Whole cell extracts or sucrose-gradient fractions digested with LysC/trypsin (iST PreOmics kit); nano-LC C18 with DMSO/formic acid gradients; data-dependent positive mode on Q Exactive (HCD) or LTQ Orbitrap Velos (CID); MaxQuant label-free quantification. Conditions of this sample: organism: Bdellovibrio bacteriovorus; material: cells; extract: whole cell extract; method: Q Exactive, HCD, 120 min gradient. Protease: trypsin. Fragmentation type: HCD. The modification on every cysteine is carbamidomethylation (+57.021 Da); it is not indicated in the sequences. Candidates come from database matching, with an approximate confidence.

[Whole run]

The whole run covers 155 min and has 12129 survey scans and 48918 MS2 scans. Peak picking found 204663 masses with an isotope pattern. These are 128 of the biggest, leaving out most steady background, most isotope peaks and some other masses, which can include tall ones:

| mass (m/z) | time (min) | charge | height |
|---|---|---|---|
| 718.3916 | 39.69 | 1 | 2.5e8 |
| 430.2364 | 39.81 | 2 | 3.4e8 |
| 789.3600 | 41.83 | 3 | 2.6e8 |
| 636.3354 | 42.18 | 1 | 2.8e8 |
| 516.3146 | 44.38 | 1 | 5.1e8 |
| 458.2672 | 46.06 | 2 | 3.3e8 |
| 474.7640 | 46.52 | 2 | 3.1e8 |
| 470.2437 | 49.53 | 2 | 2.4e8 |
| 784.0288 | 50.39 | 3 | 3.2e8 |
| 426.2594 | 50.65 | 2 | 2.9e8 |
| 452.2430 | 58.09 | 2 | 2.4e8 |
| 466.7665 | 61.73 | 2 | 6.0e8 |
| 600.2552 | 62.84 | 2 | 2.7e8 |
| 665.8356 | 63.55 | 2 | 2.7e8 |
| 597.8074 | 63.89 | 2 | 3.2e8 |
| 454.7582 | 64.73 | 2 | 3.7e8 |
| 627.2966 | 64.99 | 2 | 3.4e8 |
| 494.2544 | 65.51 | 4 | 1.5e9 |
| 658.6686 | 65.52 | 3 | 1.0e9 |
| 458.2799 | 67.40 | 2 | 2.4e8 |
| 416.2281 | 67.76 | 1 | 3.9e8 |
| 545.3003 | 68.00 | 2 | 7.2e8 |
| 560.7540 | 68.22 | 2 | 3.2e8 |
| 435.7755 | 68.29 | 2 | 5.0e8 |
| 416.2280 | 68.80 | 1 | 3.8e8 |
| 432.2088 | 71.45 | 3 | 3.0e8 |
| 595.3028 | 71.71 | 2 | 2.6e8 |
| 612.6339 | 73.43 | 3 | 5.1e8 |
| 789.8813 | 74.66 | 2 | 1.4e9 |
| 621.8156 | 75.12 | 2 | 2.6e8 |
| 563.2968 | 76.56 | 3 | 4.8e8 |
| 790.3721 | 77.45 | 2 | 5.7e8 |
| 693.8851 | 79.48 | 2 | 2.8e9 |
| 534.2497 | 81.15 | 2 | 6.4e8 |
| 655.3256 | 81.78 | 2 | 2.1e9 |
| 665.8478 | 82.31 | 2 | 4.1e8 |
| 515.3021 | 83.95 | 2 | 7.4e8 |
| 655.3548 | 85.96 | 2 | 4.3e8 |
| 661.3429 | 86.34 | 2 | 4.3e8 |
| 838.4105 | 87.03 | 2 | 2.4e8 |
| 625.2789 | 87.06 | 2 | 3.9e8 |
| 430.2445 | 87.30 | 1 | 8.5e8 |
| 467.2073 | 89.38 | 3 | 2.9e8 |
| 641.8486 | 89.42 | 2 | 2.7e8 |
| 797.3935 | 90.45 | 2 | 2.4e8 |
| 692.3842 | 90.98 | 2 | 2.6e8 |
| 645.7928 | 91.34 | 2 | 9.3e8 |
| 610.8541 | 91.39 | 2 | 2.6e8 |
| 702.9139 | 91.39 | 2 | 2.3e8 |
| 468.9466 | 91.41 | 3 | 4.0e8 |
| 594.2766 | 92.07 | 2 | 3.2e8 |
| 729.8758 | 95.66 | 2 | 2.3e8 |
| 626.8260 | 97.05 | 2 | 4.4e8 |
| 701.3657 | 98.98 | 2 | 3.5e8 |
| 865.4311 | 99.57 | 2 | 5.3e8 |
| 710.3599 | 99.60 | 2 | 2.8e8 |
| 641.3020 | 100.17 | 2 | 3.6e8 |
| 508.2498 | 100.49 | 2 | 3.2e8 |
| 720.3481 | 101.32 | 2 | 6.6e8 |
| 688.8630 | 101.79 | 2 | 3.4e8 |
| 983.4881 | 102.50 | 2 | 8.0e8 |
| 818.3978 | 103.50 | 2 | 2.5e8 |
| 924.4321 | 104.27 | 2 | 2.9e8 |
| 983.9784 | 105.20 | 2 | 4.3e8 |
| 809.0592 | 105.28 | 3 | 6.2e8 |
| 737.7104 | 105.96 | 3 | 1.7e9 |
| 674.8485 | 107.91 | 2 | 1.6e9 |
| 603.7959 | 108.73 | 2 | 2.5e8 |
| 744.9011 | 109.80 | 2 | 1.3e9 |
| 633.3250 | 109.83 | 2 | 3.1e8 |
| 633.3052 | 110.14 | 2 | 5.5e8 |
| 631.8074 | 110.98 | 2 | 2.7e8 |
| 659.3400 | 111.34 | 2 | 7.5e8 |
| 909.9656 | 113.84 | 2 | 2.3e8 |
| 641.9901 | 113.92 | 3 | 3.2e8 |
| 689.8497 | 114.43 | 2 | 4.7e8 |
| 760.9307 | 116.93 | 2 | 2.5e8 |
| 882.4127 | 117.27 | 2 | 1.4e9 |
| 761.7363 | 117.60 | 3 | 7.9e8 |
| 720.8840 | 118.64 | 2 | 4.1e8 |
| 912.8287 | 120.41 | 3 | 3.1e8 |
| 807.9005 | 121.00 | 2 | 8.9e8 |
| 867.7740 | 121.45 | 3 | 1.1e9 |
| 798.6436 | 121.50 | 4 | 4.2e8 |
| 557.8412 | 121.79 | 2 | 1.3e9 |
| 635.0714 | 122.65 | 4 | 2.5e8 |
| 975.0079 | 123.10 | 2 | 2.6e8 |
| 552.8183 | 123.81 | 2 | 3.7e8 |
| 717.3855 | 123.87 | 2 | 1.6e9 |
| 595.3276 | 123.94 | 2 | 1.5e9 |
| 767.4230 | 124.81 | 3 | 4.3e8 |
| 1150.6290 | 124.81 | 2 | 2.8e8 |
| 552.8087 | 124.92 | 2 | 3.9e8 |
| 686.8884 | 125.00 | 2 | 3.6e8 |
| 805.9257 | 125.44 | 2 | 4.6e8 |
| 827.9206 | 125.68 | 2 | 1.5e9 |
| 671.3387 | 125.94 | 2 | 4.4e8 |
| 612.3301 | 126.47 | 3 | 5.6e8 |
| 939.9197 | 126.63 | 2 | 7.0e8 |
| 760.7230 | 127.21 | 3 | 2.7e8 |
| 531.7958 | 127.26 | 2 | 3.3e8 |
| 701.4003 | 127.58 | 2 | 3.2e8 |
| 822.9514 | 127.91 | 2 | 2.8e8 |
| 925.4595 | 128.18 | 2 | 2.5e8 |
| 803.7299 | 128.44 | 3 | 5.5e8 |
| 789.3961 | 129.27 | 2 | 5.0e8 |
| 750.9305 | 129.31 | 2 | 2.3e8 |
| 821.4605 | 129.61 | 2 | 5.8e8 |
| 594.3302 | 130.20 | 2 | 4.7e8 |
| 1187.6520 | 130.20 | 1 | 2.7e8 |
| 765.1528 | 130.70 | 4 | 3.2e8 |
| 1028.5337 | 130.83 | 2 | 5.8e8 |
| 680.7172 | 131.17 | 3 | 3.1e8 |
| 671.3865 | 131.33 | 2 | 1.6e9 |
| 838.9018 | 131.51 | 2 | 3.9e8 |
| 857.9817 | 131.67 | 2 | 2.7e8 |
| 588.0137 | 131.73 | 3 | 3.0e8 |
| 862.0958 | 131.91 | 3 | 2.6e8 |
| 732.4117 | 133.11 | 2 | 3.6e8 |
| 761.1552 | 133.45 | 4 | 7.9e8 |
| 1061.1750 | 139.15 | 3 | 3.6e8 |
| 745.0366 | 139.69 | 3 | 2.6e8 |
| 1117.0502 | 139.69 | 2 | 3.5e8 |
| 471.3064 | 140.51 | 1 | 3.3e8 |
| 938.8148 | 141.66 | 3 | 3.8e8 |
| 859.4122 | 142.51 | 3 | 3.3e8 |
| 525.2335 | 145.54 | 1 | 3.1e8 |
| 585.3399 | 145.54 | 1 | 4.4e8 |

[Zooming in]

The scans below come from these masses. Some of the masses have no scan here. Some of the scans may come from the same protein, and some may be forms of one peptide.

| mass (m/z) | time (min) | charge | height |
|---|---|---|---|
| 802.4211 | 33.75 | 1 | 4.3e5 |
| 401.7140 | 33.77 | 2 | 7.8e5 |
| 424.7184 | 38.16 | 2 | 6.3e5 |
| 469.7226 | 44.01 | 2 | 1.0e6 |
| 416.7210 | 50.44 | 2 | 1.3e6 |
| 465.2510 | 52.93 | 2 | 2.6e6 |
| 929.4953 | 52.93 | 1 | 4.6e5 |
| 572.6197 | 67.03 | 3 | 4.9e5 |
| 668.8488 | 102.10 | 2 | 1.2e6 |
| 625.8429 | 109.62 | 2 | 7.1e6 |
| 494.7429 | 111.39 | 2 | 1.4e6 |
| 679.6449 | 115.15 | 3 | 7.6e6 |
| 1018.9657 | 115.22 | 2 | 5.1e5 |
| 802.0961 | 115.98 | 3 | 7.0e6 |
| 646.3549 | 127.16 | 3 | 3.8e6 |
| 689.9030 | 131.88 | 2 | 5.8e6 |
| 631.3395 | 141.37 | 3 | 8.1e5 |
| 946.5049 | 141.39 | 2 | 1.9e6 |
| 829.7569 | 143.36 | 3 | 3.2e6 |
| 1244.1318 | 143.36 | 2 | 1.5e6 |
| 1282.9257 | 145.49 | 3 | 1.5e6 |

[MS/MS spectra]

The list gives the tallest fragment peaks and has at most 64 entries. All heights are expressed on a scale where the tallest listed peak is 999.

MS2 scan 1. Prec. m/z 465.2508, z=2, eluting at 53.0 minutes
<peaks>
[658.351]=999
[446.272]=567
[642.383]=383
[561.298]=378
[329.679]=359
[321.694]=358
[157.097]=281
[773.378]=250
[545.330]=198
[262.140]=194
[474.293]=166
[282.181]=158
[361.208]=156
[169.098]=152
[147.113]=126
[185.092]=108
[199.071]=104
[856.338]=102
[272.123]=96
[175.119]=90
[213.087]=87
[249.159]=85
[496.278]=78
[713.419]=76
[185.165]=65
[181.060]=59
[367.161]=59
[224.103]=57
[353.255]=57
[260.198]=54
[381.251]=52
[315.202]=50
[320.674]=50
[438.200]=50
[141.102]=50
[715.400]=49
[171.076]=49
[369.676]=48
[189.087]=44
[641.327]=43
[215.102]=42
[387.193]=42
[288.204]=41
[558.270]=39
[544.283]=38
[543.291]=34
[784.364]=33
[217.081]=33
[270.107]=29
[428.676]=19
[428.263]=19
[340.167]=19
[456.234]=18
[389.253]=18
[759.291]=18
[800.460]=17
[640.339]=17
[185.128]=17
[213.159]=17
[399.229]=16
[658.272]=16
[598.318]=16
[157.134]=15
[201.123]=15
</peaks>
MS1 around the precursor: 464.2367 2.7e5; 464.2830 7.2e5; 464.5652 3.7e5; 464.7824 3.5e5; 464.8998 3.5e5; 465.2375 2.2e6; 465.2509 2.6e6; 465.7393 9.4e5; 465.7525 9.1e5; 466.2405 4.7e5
Call: ESAPALVDK
P(correct): 99%
Also possible: none
Protein: Putative glutamate--cysteine ligase (gshA, Q6MH05)
Annotated peaks: y1 = 147.113; a2 = 189.087; b2-18 = 199.071; b2 = 217.081; y2 = 262.140; b3-18 = 270.107; int(PAL) = 282.181; y6(2+) = 321.694; y3 = 361.208; b4-18 = 367.161; int(PALV) = 381.251; b5-18 = 438.200; y4 = 474.293; int(PALVD) = 496.278; y5 = 545.330; y6 = 642.383; y7 = 713.419
Likely also present: GVDPDGTLR, 2+, precursor 465.24. Ions: b2 = 157.097; y1 = 175.119; b3 = 272.123; y2 = 288.204; y3 = 389.253; y4 = 446.272; y5 = 561.298; y6 = 658.351; y7 = 773.378

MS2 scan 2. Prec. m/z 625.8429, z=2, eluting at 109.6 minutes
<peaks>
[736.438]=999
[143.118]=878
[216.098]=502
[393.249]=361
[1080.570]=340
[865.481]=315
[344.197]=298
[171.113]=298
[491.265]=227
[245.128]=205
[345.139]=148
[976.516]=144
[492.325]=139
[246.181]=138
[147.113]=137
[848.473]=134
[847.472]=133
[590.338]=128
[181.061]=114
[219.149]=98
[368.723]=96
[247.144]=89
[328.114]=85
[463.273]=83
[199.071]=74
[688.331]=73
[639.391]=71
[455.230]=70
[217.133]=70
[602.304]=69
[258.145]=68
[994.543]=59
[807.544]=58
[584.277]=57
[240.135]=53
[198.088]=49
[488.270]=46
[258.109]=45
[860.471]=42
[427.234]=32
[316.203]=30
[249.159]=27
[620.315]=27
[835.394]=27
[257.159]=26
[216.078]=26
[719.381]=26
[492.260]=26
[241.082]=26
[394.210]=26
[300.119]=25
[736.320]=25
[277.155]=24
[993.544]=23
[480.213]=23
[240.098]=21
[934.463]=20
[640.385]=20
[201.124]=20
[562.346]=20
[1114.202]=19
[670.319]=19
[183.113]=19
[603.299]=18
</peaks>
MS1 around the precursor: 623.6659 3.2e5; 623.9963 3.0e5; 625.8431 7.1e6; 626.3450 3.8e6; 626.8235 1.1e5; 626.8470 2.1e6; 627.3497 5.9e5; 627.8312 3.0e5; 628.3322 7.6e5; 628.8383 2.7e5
Call: GISQEPFVFVK
P(correct): 99%
Also possible: none
Protein: Putative glutamate--cysteine ligase (gshA, Q6MH05)
Annotated peaks: a2 = 143.118; y1 = 147.113; b2 = 171.113; int(IS-18) = 183.113; int(SQ-18) = 198.088; int(IS) = 201.124; int(SQ) = 216.098; int(PF-28) = 217.133; int(FV-28) = 219.149; int(QE-18) = 240.098; b3-18 = 240.135; int(PF) = 245.128; y2 = 246.181; int(FV) = 247.144; int(QE) = 258.109; b3 = 258.145; int(PFV) = 344.197; int(SQE) = 345.139; y6(2+) = 368.723; y3 = 393.249; int(FVF) = 394.210; y8-18(2+) = 488.270; int(PFVF) = 491.265; int(PFVFV) = 590.338; y5 = 639.391; y6 = 736.438; y7-18 = 847.472; y7-18 M+1 = 848.473; y7 = 865.481; y8-17 = 976.516; y8 = 993.544; y9 = 1080.570

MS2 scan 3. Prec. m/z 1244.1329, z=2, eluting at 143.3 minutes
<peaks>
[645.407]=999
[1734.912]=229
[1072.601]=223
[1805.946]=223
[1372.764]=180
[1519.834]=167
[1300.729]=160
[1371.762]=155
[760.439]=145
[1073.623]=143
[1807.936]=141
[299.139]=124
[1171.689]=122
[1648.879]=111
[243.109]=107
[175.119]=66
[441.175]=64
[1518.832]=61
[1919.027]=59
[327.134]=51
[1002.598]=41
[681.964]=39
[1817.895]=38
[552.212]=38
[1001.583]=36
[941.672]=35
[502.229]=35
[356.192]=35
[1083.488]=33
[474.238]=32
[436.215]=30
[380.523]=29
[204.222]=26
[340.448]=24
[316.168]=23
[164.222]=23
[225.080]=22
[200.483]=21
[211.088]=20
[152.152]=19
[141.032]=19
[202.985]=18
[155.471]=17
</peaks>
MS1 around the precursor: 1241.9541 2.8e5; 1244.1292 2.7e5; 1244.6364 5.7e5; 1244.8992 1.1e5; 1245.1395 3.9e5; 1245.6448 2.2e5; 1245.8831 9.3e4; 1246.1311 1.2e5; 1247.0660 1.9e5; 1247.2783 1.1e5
Call: YYNQLASEFAEVAQIDPFLLR
P(correct): 99%
Also possible: none
Protein: Putative glutamate--cysteine ligase (gshA, Q6MH05)
Annotated peaks: y1 = 175.119; int(NQ) = 243.109; a2 = 299.139; b2 = 327.134; int(NQL) = 356.192; b3 = 441.175; b4-17 = 552.212; y5 = 645.407; y6 = 760.439; y8 = 1001.583; y9 = 1072.601; y10 = 1171.689; y11 = 1300.729; y12 = 1371.762; y12 M+1 = 1372.764; y13 = 1518.832; y15 = 1734.912; y16 = 1805.946; y17 = 1919.027

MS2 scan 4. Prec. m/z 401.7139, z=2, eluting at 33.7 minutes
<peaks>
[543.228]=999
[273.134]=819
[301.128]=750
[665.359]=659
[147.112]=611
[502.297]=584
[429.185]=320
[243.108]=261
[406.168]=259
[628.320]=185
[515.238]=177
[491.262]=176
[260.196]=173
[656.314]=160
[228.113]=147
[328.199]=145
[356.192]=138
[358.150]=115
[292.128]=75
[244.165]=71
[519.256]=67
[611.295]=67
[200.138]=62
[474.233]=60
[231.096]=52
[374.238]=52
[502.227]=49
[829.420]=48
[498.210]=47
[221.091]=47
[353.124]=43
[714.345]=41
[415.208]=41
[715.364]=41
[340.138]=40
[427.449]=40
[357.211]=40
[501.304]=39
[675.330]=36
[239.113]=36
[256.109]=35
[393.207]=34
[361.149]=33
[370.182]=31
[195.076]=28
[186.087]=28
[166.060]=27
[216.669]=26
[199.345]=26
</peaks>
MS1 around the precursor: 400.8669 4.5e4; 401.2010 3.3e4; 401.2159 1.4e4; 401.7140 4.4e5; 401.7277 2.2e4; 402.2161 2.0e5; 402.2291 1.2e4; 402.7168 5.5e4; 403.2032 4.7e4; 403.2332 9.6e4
Call: HYGANIK
P(correct): 99%
Also possible: none
Protein: Putative glutamate--cysteine ligase (gshA, Q6MH05)
Annotated peaks: y1 = 147.112; int(AN) = 186.087; int(YG) = 221.091; int(GAN) = 243.108; y2 = 260.196; a2 = 273.134; int(YGA) = 292.128; b2 = 301.128; b3-18 = 340.138; int(GANI) = 356.192; y3-17 = 357.211; b3 = 358.150; y3 = 374.238; int(YGAN) = 406.168; b4 = 429.185; y5 = 502.297; a5 = 515.238; b5 = 543.228; a6 = 628.320; b6 = 656.314; y6 = 665.359

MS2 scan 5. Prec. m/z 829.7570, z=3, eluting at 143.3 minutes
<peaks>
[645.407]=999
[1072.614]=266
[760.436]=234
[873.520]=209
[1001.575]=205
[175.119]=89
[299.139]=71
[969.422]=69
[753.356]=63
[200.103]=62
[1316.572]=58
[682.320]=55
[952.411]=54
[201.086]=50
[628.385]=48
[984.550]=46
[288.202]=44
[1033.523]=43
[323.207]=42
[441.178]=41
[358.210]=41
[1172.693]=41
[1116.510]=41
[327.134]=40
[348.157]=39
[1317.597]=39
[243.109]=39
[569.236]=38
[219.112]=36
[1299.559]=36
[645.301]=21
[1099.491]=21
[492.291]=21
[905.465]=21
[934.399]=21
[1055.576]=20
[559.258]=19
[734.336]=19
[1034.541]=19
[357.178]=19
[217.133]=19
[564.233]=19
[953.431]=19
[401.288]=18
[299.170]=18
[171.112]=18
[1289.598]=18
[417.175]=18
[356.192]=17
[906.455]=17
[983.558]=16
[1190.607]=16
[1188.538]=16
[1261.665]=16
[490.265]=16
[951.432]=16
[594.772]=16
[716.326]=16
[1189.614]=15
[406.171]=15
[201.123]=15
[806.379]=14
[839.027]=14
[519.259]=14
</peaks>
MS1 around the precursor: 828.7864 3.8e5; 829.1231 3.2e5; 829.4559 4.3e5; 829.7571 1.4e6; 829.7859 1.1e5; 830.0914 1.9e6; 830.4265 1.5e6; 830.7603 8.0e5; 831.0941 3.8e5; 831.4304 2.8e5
Same neutral mass as scan 3, at another charge and at about the same time. Shared peaks include scan 3's b2, b3, y1, y5, y6, y8 and y9.
Call: YYNQLASEFAEVAQIDPFLLR
P(correct): 99%
Also possible: none
Protein: Putative glutamate--cysteine ligase (gshA, Q6MH05)
Annotated peaks: int(VA) = 171.112; y1 = 175.119; int(AQ) = 200.103; int(AE) = 201.086; int(FA) = 219.112; int(NQ) = 243.109; y2 = 288.202; a2 = 299.139; int(VAQ) = 299.170; y5(2+) = 323.207; b2 = 327.134; int(EFA) = 348.157; int(NQL) = 356.192; int(QID) = 357.178; int(PFL) = 358.210; y3 = 401.288; int(YNQ) = 406.171; b3 = 441.178; y8-18(2+) = 492.291; int(YNQL) = 519.259; b4 = 569.236; y5-17 = 628.385; y5 = 645.407; b5 = 682.320; b6 = 753.356; y6 = 760.436; y7 = 873.520; b8-17 = 952.411; b8 = 969.422; y8-18 = 983.558; y8-17 = 984.550; y8 = 1001.575; y9 = 1072.614; b9 = 1116.510; b11-17 = 1299.559; b11 = 1316.572

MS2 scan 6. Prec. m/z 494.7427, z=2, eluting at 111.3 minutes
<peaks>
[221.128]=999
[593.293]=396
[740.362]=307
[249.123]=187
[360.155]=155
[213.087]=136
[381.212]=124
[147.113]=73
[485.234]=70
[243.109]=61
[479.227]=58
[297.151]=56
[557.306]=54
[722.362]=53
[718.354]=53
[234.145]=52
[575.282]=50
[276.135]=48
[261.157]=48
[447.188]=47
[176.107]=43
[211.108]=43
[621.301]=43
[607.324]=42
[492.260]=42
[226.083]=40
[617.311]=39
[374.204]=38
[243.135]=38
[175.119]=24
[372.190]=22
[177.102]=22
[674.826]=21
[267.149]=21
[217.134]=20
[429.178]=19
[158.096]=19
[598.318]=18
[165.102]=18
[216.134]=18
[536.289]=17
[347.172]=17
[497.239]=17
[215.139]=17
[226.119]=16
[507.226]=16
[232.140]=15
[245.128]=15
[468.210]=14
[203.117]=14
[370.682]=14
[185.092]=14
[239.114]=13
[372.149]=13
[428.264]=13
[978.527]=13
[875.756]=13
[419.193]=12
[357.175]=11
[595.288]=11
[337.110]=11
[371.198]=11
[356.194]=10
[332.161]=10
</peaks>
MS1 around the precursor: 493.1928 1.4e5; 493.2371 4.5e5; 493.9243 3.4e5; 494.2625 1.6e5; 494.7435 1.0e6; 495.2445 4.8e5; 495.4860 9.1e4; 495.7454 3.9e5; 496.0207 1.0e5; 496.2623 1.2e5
Call: TFFPDFSK
P(correct): 98%
Also possible: none
Protein: Glutamate/gamma-aminobutyrate antiporter (gadC, P58229, Escherichia coli)
Annotated peaks: y1 = 147.113; int(PD-28) = 185.092; int(PD) = 213.087; y2-18 = 216.134; int(FP-28) = 217.134; a2 = 221.128; y2 = 234.145; int(FP) = 245.128; b2 = 249.123; y5(2+) = 297.151; int(FPD) = 360.155; y6(2+) = 370.682; y3 = 381.212; int(PDFS) = 447.188; int(FFPD) = 507.226; y5-18 = 575.282; y5 = 593.293; y6 = 740.362
Likely also present: LENQIFQAFQNK, 3+, precursor 493.92. Ions: b2 = 243.135; y2 = 261.157; b3 = 357.175; b4 = 485.234; b5 = 598.318; y5 = 607.324

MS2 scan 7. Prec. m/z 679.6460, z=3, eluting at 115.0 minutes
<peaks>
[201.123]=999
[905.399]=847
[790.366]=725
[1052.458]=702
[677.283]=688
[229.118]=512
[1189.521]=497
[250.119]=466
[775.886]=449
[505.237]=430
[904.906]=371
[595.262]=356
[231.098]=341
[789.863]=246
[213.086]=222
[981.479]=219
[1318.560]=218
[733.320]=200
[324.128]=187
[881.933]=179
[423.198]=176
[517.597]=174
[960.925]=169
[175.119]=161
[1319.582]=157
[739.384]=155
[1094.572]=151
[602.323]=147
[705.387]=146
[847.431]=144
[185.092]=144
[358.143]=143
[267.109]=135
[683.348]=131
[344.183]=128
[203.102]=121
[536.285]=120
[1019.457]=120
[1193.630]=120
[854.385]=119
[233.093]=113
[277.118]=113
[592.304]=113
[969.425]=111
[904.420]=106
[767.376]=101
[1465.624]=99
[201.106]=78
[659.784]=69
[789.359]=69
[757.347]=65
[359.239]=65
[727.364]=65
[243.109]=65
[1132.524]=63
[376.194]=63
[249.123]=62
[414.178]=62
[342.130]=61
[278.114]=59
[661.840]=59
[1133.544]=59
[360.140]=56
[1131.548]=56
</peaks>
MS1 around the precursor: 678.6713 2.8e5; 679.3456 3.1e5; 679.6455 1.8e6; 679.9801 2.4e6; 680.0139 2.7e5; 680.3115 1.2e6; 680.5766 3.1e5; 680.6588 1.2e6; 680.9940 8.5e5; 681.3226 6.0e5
Call: VETELFEHFDIGDENSR
P(correct): 99%
Also possible: none
Protein: Putative glutamate--cysteine ligase (gshA, Q6MH05)
Annotated peaks: y1 = 175.119; a2 = 201.123; int(ET-28) = 203.102; int(ET-18) = 213.086; b2 = 229.118; int(ET) = 231.098; int(FE-28) = 249.123; int(EH) = 267.109; int(FE) = 277.118; int(ETE-18) = 342.130; int(TEL) = 344.183; int(ETE) = 360.140; y3 = 376.194; int(FEH) = 414.178; y4 = 505.237; y10(2+) = 595.262; y11(2+) = 659.784; y6 = 677.283; y12(2+) = 733.320; y13(2+) = 789.863; y7 = 790.366; y14(2+) = 854.385; y15(2+) = 904.906; y8 = 905.399; y16-17(2+) = 960.925; y16(2+) = 969.425; y9 = 1052.458; b9 = 1132.524; y10 = 1189.521; y11 = 1318.560; y12 = 1465.624

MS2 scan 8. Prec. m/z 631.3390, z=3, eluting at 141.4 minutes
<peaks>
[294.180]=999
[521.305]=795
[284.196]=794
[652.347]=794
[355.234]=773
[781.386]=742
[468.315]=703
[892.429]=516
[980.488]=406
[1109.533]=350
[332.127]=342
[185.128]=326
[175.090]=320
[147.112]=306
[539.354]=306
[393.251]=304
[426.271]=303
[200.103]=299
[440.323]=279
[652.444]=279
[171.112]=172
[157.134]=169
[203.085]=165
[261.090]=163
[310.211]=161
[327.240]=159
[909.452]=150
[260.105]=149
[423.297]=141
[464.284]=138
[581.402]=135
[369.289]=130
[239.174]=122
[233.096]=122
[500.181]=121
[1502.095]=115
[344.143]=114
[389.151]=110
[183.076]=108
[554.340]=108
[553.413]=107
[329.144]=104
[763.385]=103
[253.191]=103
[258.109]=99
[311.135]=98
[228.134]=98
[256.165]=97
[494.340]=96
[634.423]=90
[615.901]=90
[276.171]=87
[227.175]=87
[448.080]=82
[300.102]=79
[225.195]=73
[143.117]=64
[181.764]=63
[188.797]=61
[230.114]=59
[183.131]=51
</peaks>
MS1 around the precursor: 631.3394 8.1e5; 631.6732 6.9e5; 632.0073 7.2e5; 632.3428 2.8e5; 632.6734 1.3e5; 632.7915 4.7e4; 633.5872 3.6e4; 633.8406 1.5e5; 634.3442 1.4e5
Call: LGLLAIAMEAQEMGAVFK
P(correct): 99%
Also possible: none
Protein: Putative glutamate--cysteine ligase (gshA, Q6MH05)
Annotated peaks: a2 = 143.117; y1 = 147.112; int(LA-28) = 157.134; b2 = 171.112; int(AM-28) = 175.090; int(LA) = 185.128; int(AQ) = 200.103; int(AM) = 203.085; int(LL) = 227.175; int(GAV) = 228.134; int(QE-28) = 230.114; int(ME-28) = 233.096; int(AIA) = 256.165; int(QE) = 258.109; int(MGA) = 260.105; int(ME) = 261.090; y2-18 = 276.171; b3 = 284.196; y2 = 294.180; int(EAQ-18) = 311.135; int(EAQ) = 329.144; int(AME) = 332.127; int(GLLA) = 355.234; y3 = 393.251; a5 = 440.323; y4 = 464.284; b5 = 468.315; y5 = 521.305; b6 = 581.402; b7-18 = 634.423; y6 = 652.347; b7 = 652.444; y7-18 = 763.385; y7 = 781.386; y8-17 = 892.429; y8 = 909.452; y9 = 980.488; y10 = 1109.533

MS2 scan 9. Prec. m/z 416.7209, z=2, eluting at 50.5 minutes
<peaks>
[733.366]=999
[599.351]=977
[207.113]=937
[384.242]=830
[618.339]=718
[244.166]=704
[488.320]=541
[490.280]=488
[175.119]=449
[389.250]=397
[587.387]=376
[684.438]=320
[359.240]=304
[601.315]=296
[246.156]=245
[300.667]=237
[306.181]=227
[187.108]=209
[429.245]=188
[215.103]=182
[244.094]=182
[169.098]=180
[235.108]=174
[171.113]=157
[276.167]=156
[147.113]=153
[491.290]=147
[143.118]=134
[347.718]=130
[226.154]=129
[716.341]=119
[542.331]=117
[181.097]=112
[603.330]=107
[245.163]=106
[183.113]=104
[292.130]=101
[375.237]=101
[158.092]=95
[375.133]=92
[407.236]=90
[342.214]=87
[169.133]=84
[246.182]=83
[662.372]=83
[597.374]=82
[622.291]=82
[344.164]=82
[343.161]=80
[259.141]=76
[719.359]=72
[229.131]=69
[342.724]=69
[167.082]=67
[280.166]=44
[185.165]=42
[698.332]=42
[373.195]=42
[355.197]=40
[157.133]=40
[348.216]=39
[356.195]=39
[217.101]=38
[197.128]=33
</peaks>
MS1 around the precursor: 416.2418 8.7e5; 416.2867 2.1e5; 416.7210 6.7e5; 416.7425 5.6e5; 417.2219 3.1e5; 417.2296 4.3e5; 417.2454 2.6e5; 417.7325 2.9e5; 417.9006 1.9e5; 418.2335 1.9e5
Call: VDQMLAR
P(correct): 99%
Also possible: none
Protein: Putative glutamate--cysteine ligase (gshA, Q6MH05)
Annotated peaks: y1-17 = 158.092; y1 = 175.119; a2 = 187.108; b2 = 215.103; y2-17 = 229.131; y2 = 246.156; y3-17 = 342.214; b3 = 343.161; y3 = 359.240; int(DQM) = 375.133; y4 = 490.280; y5-17 = 601.315; y5 = 618.339; y6-17 = 716.341; y6 = 733.366
Likely also present: AYGLGQPK, 2+, precursor 417.23. Ions: y1 = 147.113; b2 = 235.108; y2 = 244.166; b3 = 292.130; y4 = 429.245; y5 = 542.331; y6 = 599.351

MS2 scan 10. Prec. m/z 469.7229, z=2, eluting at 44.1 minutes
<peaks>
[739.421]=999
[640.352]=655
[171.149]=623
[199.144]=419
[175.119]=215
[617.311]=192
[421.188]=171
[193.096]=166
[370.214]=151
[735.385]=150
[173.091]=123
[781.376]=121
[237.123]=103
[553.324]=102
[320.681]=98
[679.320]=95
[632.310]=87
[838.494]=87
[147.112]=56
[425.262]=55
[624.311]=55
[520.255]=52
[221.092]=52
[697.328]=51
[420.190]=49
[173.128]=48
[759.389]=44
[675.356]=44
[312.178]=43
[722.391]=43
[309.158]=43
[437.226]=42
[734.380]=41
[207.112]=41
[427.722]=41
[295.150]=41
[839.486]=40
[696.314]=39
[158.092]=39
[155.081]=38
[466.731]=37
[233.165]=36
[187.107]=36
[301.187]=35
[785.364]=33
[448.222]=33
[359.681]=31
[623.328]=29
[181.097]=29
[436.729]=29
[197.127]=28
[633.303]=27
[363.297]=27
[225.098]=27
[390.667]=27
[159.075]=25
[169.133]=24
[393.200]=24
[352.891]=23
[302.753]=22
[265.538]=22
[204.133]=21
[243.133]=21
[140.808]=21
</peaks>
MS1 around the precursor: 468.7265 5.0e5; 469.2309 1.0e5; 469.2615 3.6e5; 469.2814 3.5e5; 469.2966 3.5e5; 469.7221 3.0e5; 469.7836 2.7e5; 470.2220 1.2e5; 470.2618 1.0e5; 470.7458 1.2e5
Call: GYTPVGCGK
P(correct): 85%
Also possible: another sequence or form [15%]
Protein: Putative glutamate--cysteine ligase (gshA, Q6MH05)
Annotated peaks: y1 = 147.112; y2-17 = 187.107; a2 = 193.096; y2 = 204.133; b2 = 221.092; y6(2+) = 309.158; y7(2+) = 359.681; y4 = 421.188; y5 = 520.255; y6 = 617.311
Likely also present: VVVSQLHR, 2+, precursor 469.28. Ions: y1 = 175.119; b2 = 199.144; y2 = 312.178; y3 = 425.262; y4 = 553.324; y5 = 640.352; y6 = 739.421; y7 = 838.494

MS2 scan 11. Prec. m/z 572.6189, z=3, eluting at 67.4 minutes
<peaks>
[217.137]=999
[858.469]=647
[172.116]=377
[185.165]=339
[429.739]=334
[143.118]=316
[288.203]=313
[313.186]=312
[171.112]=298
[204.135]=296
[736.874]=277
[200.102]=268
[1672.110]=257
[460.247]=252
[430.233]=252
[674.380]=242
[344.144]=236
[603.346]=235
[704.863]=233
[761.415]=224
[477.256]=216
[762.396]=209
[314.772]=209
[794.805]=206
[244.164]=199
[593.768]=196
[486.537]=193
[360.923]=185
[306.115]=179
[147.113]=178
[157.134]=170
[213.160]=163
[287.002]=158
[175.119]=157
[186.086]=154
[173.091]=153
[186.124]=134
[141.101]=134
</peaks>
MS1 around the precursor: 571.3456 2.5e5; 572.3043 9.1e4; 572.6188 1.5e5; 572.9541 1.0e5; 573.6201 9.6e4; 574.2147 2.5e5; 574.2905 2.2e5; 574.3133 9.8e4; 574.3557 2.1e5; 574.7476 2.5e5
Call: no reliable match

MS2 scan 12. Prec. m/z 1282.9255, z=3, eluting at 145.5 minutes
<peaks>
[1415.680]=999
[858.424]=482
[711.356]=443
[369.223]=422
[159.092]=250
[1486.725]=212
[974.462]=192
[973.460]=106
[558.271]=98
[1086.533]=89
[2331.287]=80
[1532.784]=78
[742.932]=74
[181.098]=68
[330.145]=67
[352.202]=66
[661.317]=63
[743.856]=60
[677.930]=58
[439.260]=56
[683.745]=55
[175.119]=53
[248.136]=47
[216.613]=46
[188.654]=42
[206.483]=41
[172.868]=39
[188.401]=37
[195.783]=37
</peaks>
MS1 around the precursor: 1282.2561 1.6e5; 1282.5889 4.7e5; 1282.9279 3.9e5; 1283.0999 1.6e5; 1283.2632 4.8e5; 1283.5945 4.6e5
Call: SFTPDLIISNNDFSEAYEEWAPTMIDFPMNPPR via the M+2 peak
P(correct): 85%
Also possible: another sequence or form [15%]
Protein: Putative glutamate--cysteine ligase (gshA, Q6MH05)
Annotated peaks: imm. W = 159.092; y1 = 175.119; int(PTM) = 330.145; y3-17 = 352.202; y3 = 369.223; b6 = 661.317; y6 = 711.356; y13(2+) = 743.856; y7 = 858.424; y8 = 973.460; y8 M+1 = 974.462; y9 = 1086.533; y12 = 1415.680; y13 = 1486.725

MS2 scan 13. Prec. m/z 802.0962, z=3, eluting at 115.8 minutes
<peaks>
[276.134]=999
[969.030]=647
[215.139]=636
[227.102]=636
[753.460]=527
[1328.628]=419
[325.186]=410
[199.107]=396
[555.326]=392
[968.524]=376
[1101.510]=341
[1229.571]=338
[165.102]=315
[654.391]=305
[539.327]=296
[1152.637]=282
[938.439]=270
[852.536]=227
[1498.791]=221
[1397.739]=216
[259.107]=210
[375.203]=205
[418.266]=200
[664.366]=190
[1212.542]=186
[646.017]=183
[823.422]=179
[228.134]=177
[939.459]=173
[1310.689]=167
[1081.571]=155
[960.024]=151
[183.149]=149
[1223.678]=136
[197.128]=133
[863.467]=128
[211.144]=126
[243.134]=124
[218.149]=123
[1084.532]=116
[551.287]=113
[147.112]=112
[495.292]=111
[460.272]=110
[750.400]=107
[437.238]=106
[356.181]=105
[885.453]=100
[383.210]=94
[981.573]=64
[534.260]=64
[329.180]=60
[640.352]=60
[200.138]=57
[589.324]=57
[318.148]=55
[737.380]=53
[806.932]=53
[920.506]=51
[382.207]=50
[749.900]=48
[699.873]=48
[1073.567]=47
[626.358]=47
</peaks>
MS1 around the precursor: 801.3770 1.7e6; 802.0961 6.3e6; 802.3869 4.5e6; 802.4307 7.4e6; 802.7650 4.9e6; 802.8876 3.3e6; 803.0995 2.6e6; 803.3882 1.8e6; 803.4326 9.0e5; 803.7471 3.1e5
Call: ELPEPLNLTSSAGNEVVVHSALK
P(correct): 98%
Also possible: none
Protein: Putative glutamate--cysteine ligase (gshA, Q6MH05)
Annotated peaks: y1 = 147.112; a2 = 215.139; b2 = 243.134; int(PLN) = 325.186; int(NLT) = 329.180; y4 = 418.266; int(LPEP) = 437.238; int(PEPLN) = 551.287; y5 = 555.326; y6 = 654.391; int(PEPLNL) = 664.366; y15(2+) = 749.900; y7 = 753.460; y8 = 852.536; y17(2+) = 863.467; y19-17(2+) = 960.024; y19(2+) = 968.524; y19(2+) M+1 = 969.030; y9 = 981.573; y21(2+) = 1081.571; y11 = 1152.637; y12 = 1223.678; y13 = 1310.689; y14 = 1397.739; y15 = 1498.791
Likely also present: FQVQYDSFELEAK, 2+, precursor 802.38. Ions: y2 = 218.149; b2 = 276.134; b3 = 375.203; y7 = 823.422; y9 = 1101.510; y10 = 1229.571; y11 = 1328.628

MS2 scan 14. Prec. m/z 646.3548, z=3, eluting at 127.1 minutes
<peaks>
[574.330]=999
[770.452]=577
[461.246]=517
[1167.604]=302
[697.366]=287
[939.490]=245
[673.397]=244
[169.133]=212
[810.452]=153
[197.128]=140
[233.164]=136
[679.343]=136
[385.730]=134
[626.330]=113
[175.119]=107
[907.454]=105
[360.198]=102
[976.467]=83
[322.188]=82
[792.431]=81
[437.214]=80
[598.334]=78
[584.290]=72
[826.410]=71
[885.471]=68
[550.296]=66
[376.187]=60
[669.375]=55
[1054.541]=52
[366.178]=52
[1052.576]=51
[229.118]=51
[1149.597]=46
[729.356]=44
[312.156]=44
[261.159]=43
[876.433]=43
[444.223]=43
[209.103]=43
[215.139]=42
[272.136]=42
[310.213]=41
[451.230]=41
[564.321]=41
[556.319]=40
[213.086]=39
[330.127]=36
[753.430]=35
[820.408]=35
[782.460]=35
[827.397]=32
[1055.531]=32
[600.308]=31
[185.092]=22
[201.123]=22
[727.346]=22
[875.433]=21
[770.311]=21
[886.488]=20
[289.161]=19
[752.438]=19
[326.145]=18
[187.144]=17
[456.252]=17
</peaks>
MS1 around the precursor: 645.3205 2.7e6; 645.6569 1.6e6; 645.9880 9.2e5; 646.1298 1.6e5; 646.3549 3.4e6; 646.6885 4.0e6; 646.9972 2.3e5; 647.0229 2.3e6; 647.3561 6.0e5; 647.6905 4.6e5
Call: LFDIHAIEIDPVLTANR
P(correct): 99%
Also possible: none
Protein: Hydrolase, haloacid dehalogenase-like family (Bd2040, Q6MLH1)
Annotated peaks: int(PV-28) = 169.133; y1 = 175.119; int(DP-28) = 185.092; int(LT-28) = 187.144; int(PV) = 197.128; int(DI-28) = 201.123; int(HA) = 209.103; int(DP) = 213.086; int(LT) = 215.139; int(DI) = 229.118; a2 = 233.164; b2 = 261.159; y2-17 = 272.136; y2 = 289.161; int(PVL) = 310.213; int(DPV) = 312.156; int(IHA) = 322.188; y3 = 360.198; int(DIH) = 366.178; b3 = 376.187; y7(2+) = 385.730; int(DIHA) = 437.214; y4-17 = 444.223; int(HAIE) = 451.230; y4 = 461.246; y5-18 = 556.319; y5 = 574.330; a5 = 598.334; b5 = 626.330; a6 = 669.375; y6 = 673.397; b6 = 697.366; y7-18 = 752.438; y7-17 = 753.430; y7 = 770.452; a7 = 782.460; b7 = 810.452; y8 = 885.471; b8 = 939.490; b9 = 1052.576; b10-18 = 1149.597; b10 = 1167.604

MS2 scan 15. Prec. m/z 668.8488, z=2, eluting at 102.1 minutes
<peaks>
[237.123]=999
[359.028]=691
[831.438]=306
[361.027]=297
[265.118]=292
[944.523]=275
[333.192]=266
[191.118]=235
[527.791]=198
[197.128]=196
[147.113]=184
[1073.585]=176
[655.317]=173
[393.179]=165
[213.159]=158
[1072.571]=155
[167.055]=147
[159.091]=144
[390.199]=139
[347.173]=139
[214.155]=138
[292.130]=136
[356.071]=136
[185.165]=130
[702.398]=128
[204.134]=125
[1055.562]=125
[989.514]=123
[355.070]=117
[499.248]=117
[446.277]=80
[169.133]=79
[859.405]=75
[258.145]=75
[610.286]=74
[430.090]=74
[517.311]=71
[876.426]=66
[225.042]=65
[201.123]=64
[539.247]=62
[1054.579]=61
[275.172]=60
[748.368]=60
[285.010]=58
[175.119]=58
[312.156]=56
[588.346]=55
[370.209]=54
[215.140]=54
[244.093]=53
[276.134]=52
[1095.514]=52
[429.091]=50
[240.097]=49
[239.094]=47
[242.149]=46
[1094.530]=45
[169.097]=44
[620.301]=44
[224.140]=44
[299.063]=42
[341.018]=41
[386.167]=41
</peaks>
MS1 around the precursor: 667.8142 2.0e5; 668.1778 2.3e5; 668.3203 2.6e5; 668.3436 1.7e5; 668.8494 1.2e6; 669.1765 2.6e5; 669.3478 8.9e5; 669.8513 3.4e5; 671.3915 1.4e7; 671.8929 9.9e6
Call: TYQIENAALWK
P(correct): 99%
Also possible: none
Protein: Hydrolase, haloacid dehalogenase-like family (Bd2040, Q6MLH1)
Annotated peaks: y1 = 147.113; imm. W = 159.091; int(QI-28) = 214.155; a2 = 237.123; int(QI) = 242.149; int(EN) = 244.093; b2 = 265.118; int(YQ) = 292.130; y2 = 333.192; int(NAAL) = 370.209; int(ENAA) = 386.167; b3 = 393.179; y3 = 446.277; y4 = 517.311; y9-18(2+) = 527.791; y5 = 588.346; y6 = 702.398; y7 = 831.438; y8 = 944.523; y9-18 = 1054.579; y9-17 = 1055.562; y9 = 1072.571

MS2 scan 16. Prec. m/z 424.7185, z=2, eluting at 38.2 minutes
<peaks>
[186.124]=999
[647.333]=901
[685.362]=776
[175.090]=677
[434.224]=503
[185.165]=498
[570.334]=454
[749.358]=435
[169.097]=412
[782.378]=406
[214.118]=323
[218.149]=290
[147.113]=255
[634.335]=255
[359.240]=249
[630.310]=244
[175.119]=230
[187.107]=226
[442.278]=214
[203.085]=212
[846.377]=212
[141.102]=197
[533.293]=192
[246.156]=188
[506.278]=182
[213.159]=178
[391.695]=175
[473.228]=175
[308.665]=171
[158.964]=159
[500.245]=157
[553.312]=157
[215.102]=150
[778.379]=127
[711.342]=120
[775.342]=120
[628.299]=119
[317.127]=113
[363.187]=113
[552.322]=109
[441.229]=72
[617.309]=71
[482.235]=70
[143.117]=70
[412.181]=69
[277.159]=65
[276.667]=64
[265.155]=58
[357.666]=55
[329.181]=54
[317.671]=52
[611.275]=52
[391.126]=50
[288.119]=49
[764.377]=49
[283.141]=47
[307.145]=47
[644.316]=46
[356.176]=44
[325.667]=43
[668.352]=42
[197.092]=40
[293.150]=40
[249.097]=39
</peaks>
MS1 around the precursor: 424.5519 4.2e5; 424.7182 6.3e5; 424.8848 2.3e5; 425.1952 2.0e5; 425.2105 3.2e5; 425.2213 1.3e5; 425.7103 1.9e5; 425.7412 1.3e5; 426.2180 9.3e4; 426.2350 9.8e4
Relative to scan 9, the neutral mass is about 16.00 Da heavier. The peaks in common include that scan's b2, y1, y2 and y3. Shifted by that mass: scan 9's y4 to 506.278, y5 to 634.335, y6 to 749.358.
Call: VDQM(+15.99)LAR
P(correct): 99%
Also possible: none
Protein: Putative glutamate--cysteine ligase (gshA, Q6MH05)
Annotated peaks: y1 = 175.119; a2 = 187.107; b2-18 = 197.092; b2 = 215.102; y2 = 246.156; y5(2+) = 317.671; y3 = 359.240; y4-64 = 442.278; y4 = 506.278; y5-64 = 570.334; y5-17 = 617.309; y5 = 634.335; y6-64 = 685.362; y6 = 749.358

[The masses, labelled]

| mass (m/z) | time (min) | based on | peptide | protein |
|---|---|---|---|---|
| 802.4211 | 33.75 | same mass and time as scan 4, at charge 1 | HYGANIK | gshA |
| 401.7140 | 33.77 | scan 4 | HYGANIK | gshA |
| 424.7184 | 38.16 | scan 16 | VDQM(+15.99)LAR | gshA |
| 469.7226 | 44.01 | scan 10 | GYTPVGCGK | gshA |
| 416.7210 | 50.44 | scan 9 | VDQMLAR | gshA |
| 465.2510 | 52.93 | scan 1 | ESAPALVDK | gshA |
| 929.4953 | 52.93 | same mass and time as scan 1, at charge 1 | ESAPALVDK | gshA |
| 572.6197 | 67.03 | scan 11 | not assigned | - |
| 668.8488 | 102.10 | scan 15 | TYQIENAALWK | Hydrolase, haloacid dehalogenase-like family (Q6MLH1) |
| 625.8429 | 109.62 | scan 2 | GISQEPFVFVK | gshA |
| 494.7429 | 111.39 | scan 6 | TFFPDFSK | gadC |
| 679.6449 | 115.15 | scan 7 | VETELFEHFDIGDENSR | gshA |
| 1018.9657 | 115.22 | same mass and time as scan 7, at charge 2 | VETELFEHFDIGDENSR | gshA |
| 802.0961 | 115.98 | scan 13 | ELPEPLNLTSSAGNEVVVHSALK | gshA |
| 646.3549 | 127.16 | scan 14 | LFDIHAIEIDPVLTANR | Hydrolase, haloacid dehalogenase-like family (Q6MLH1) |
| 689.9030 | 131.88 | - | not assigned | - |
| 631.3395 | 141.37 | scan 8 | LGLLAIAMEAQEMGAVFK | gshA |
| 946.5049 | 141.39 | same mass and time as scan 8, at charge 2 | LGLLAIAMEAQEMGAVFK | gshA |
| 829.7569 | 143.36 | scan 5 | YYNQLASEFAEVAQIDPFLLR | gshA |
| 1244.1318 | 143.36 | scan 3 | YYNQLASEFAEVAQIDPFLLR | gshA |
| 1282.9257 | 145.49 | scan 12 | SFTPDLIISNNDFSEAYEEWAPTMIDFPMNPPR via the M+2 peak | gshA |

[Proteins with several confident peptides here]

- Scans 1, 2, 3, 4, 5, 7, 8, 9, 10, 12, 13 and 16: 10 peptides of Putative glutamate--cysteine ligase (gshA, Q6MH05). These scans cover residues 66-74, 79-85, 125-147, 154-186, 201-238, 245-251, 260-270 and 391-417 of its 418 residues.
- Scans 14 and 15: 2 peptides of Hydrolase, haloacid dehalogenase-like family (Bd2040, Q6MLH1). These scans cover residues 44-54 and 74-90 of its 239 residues.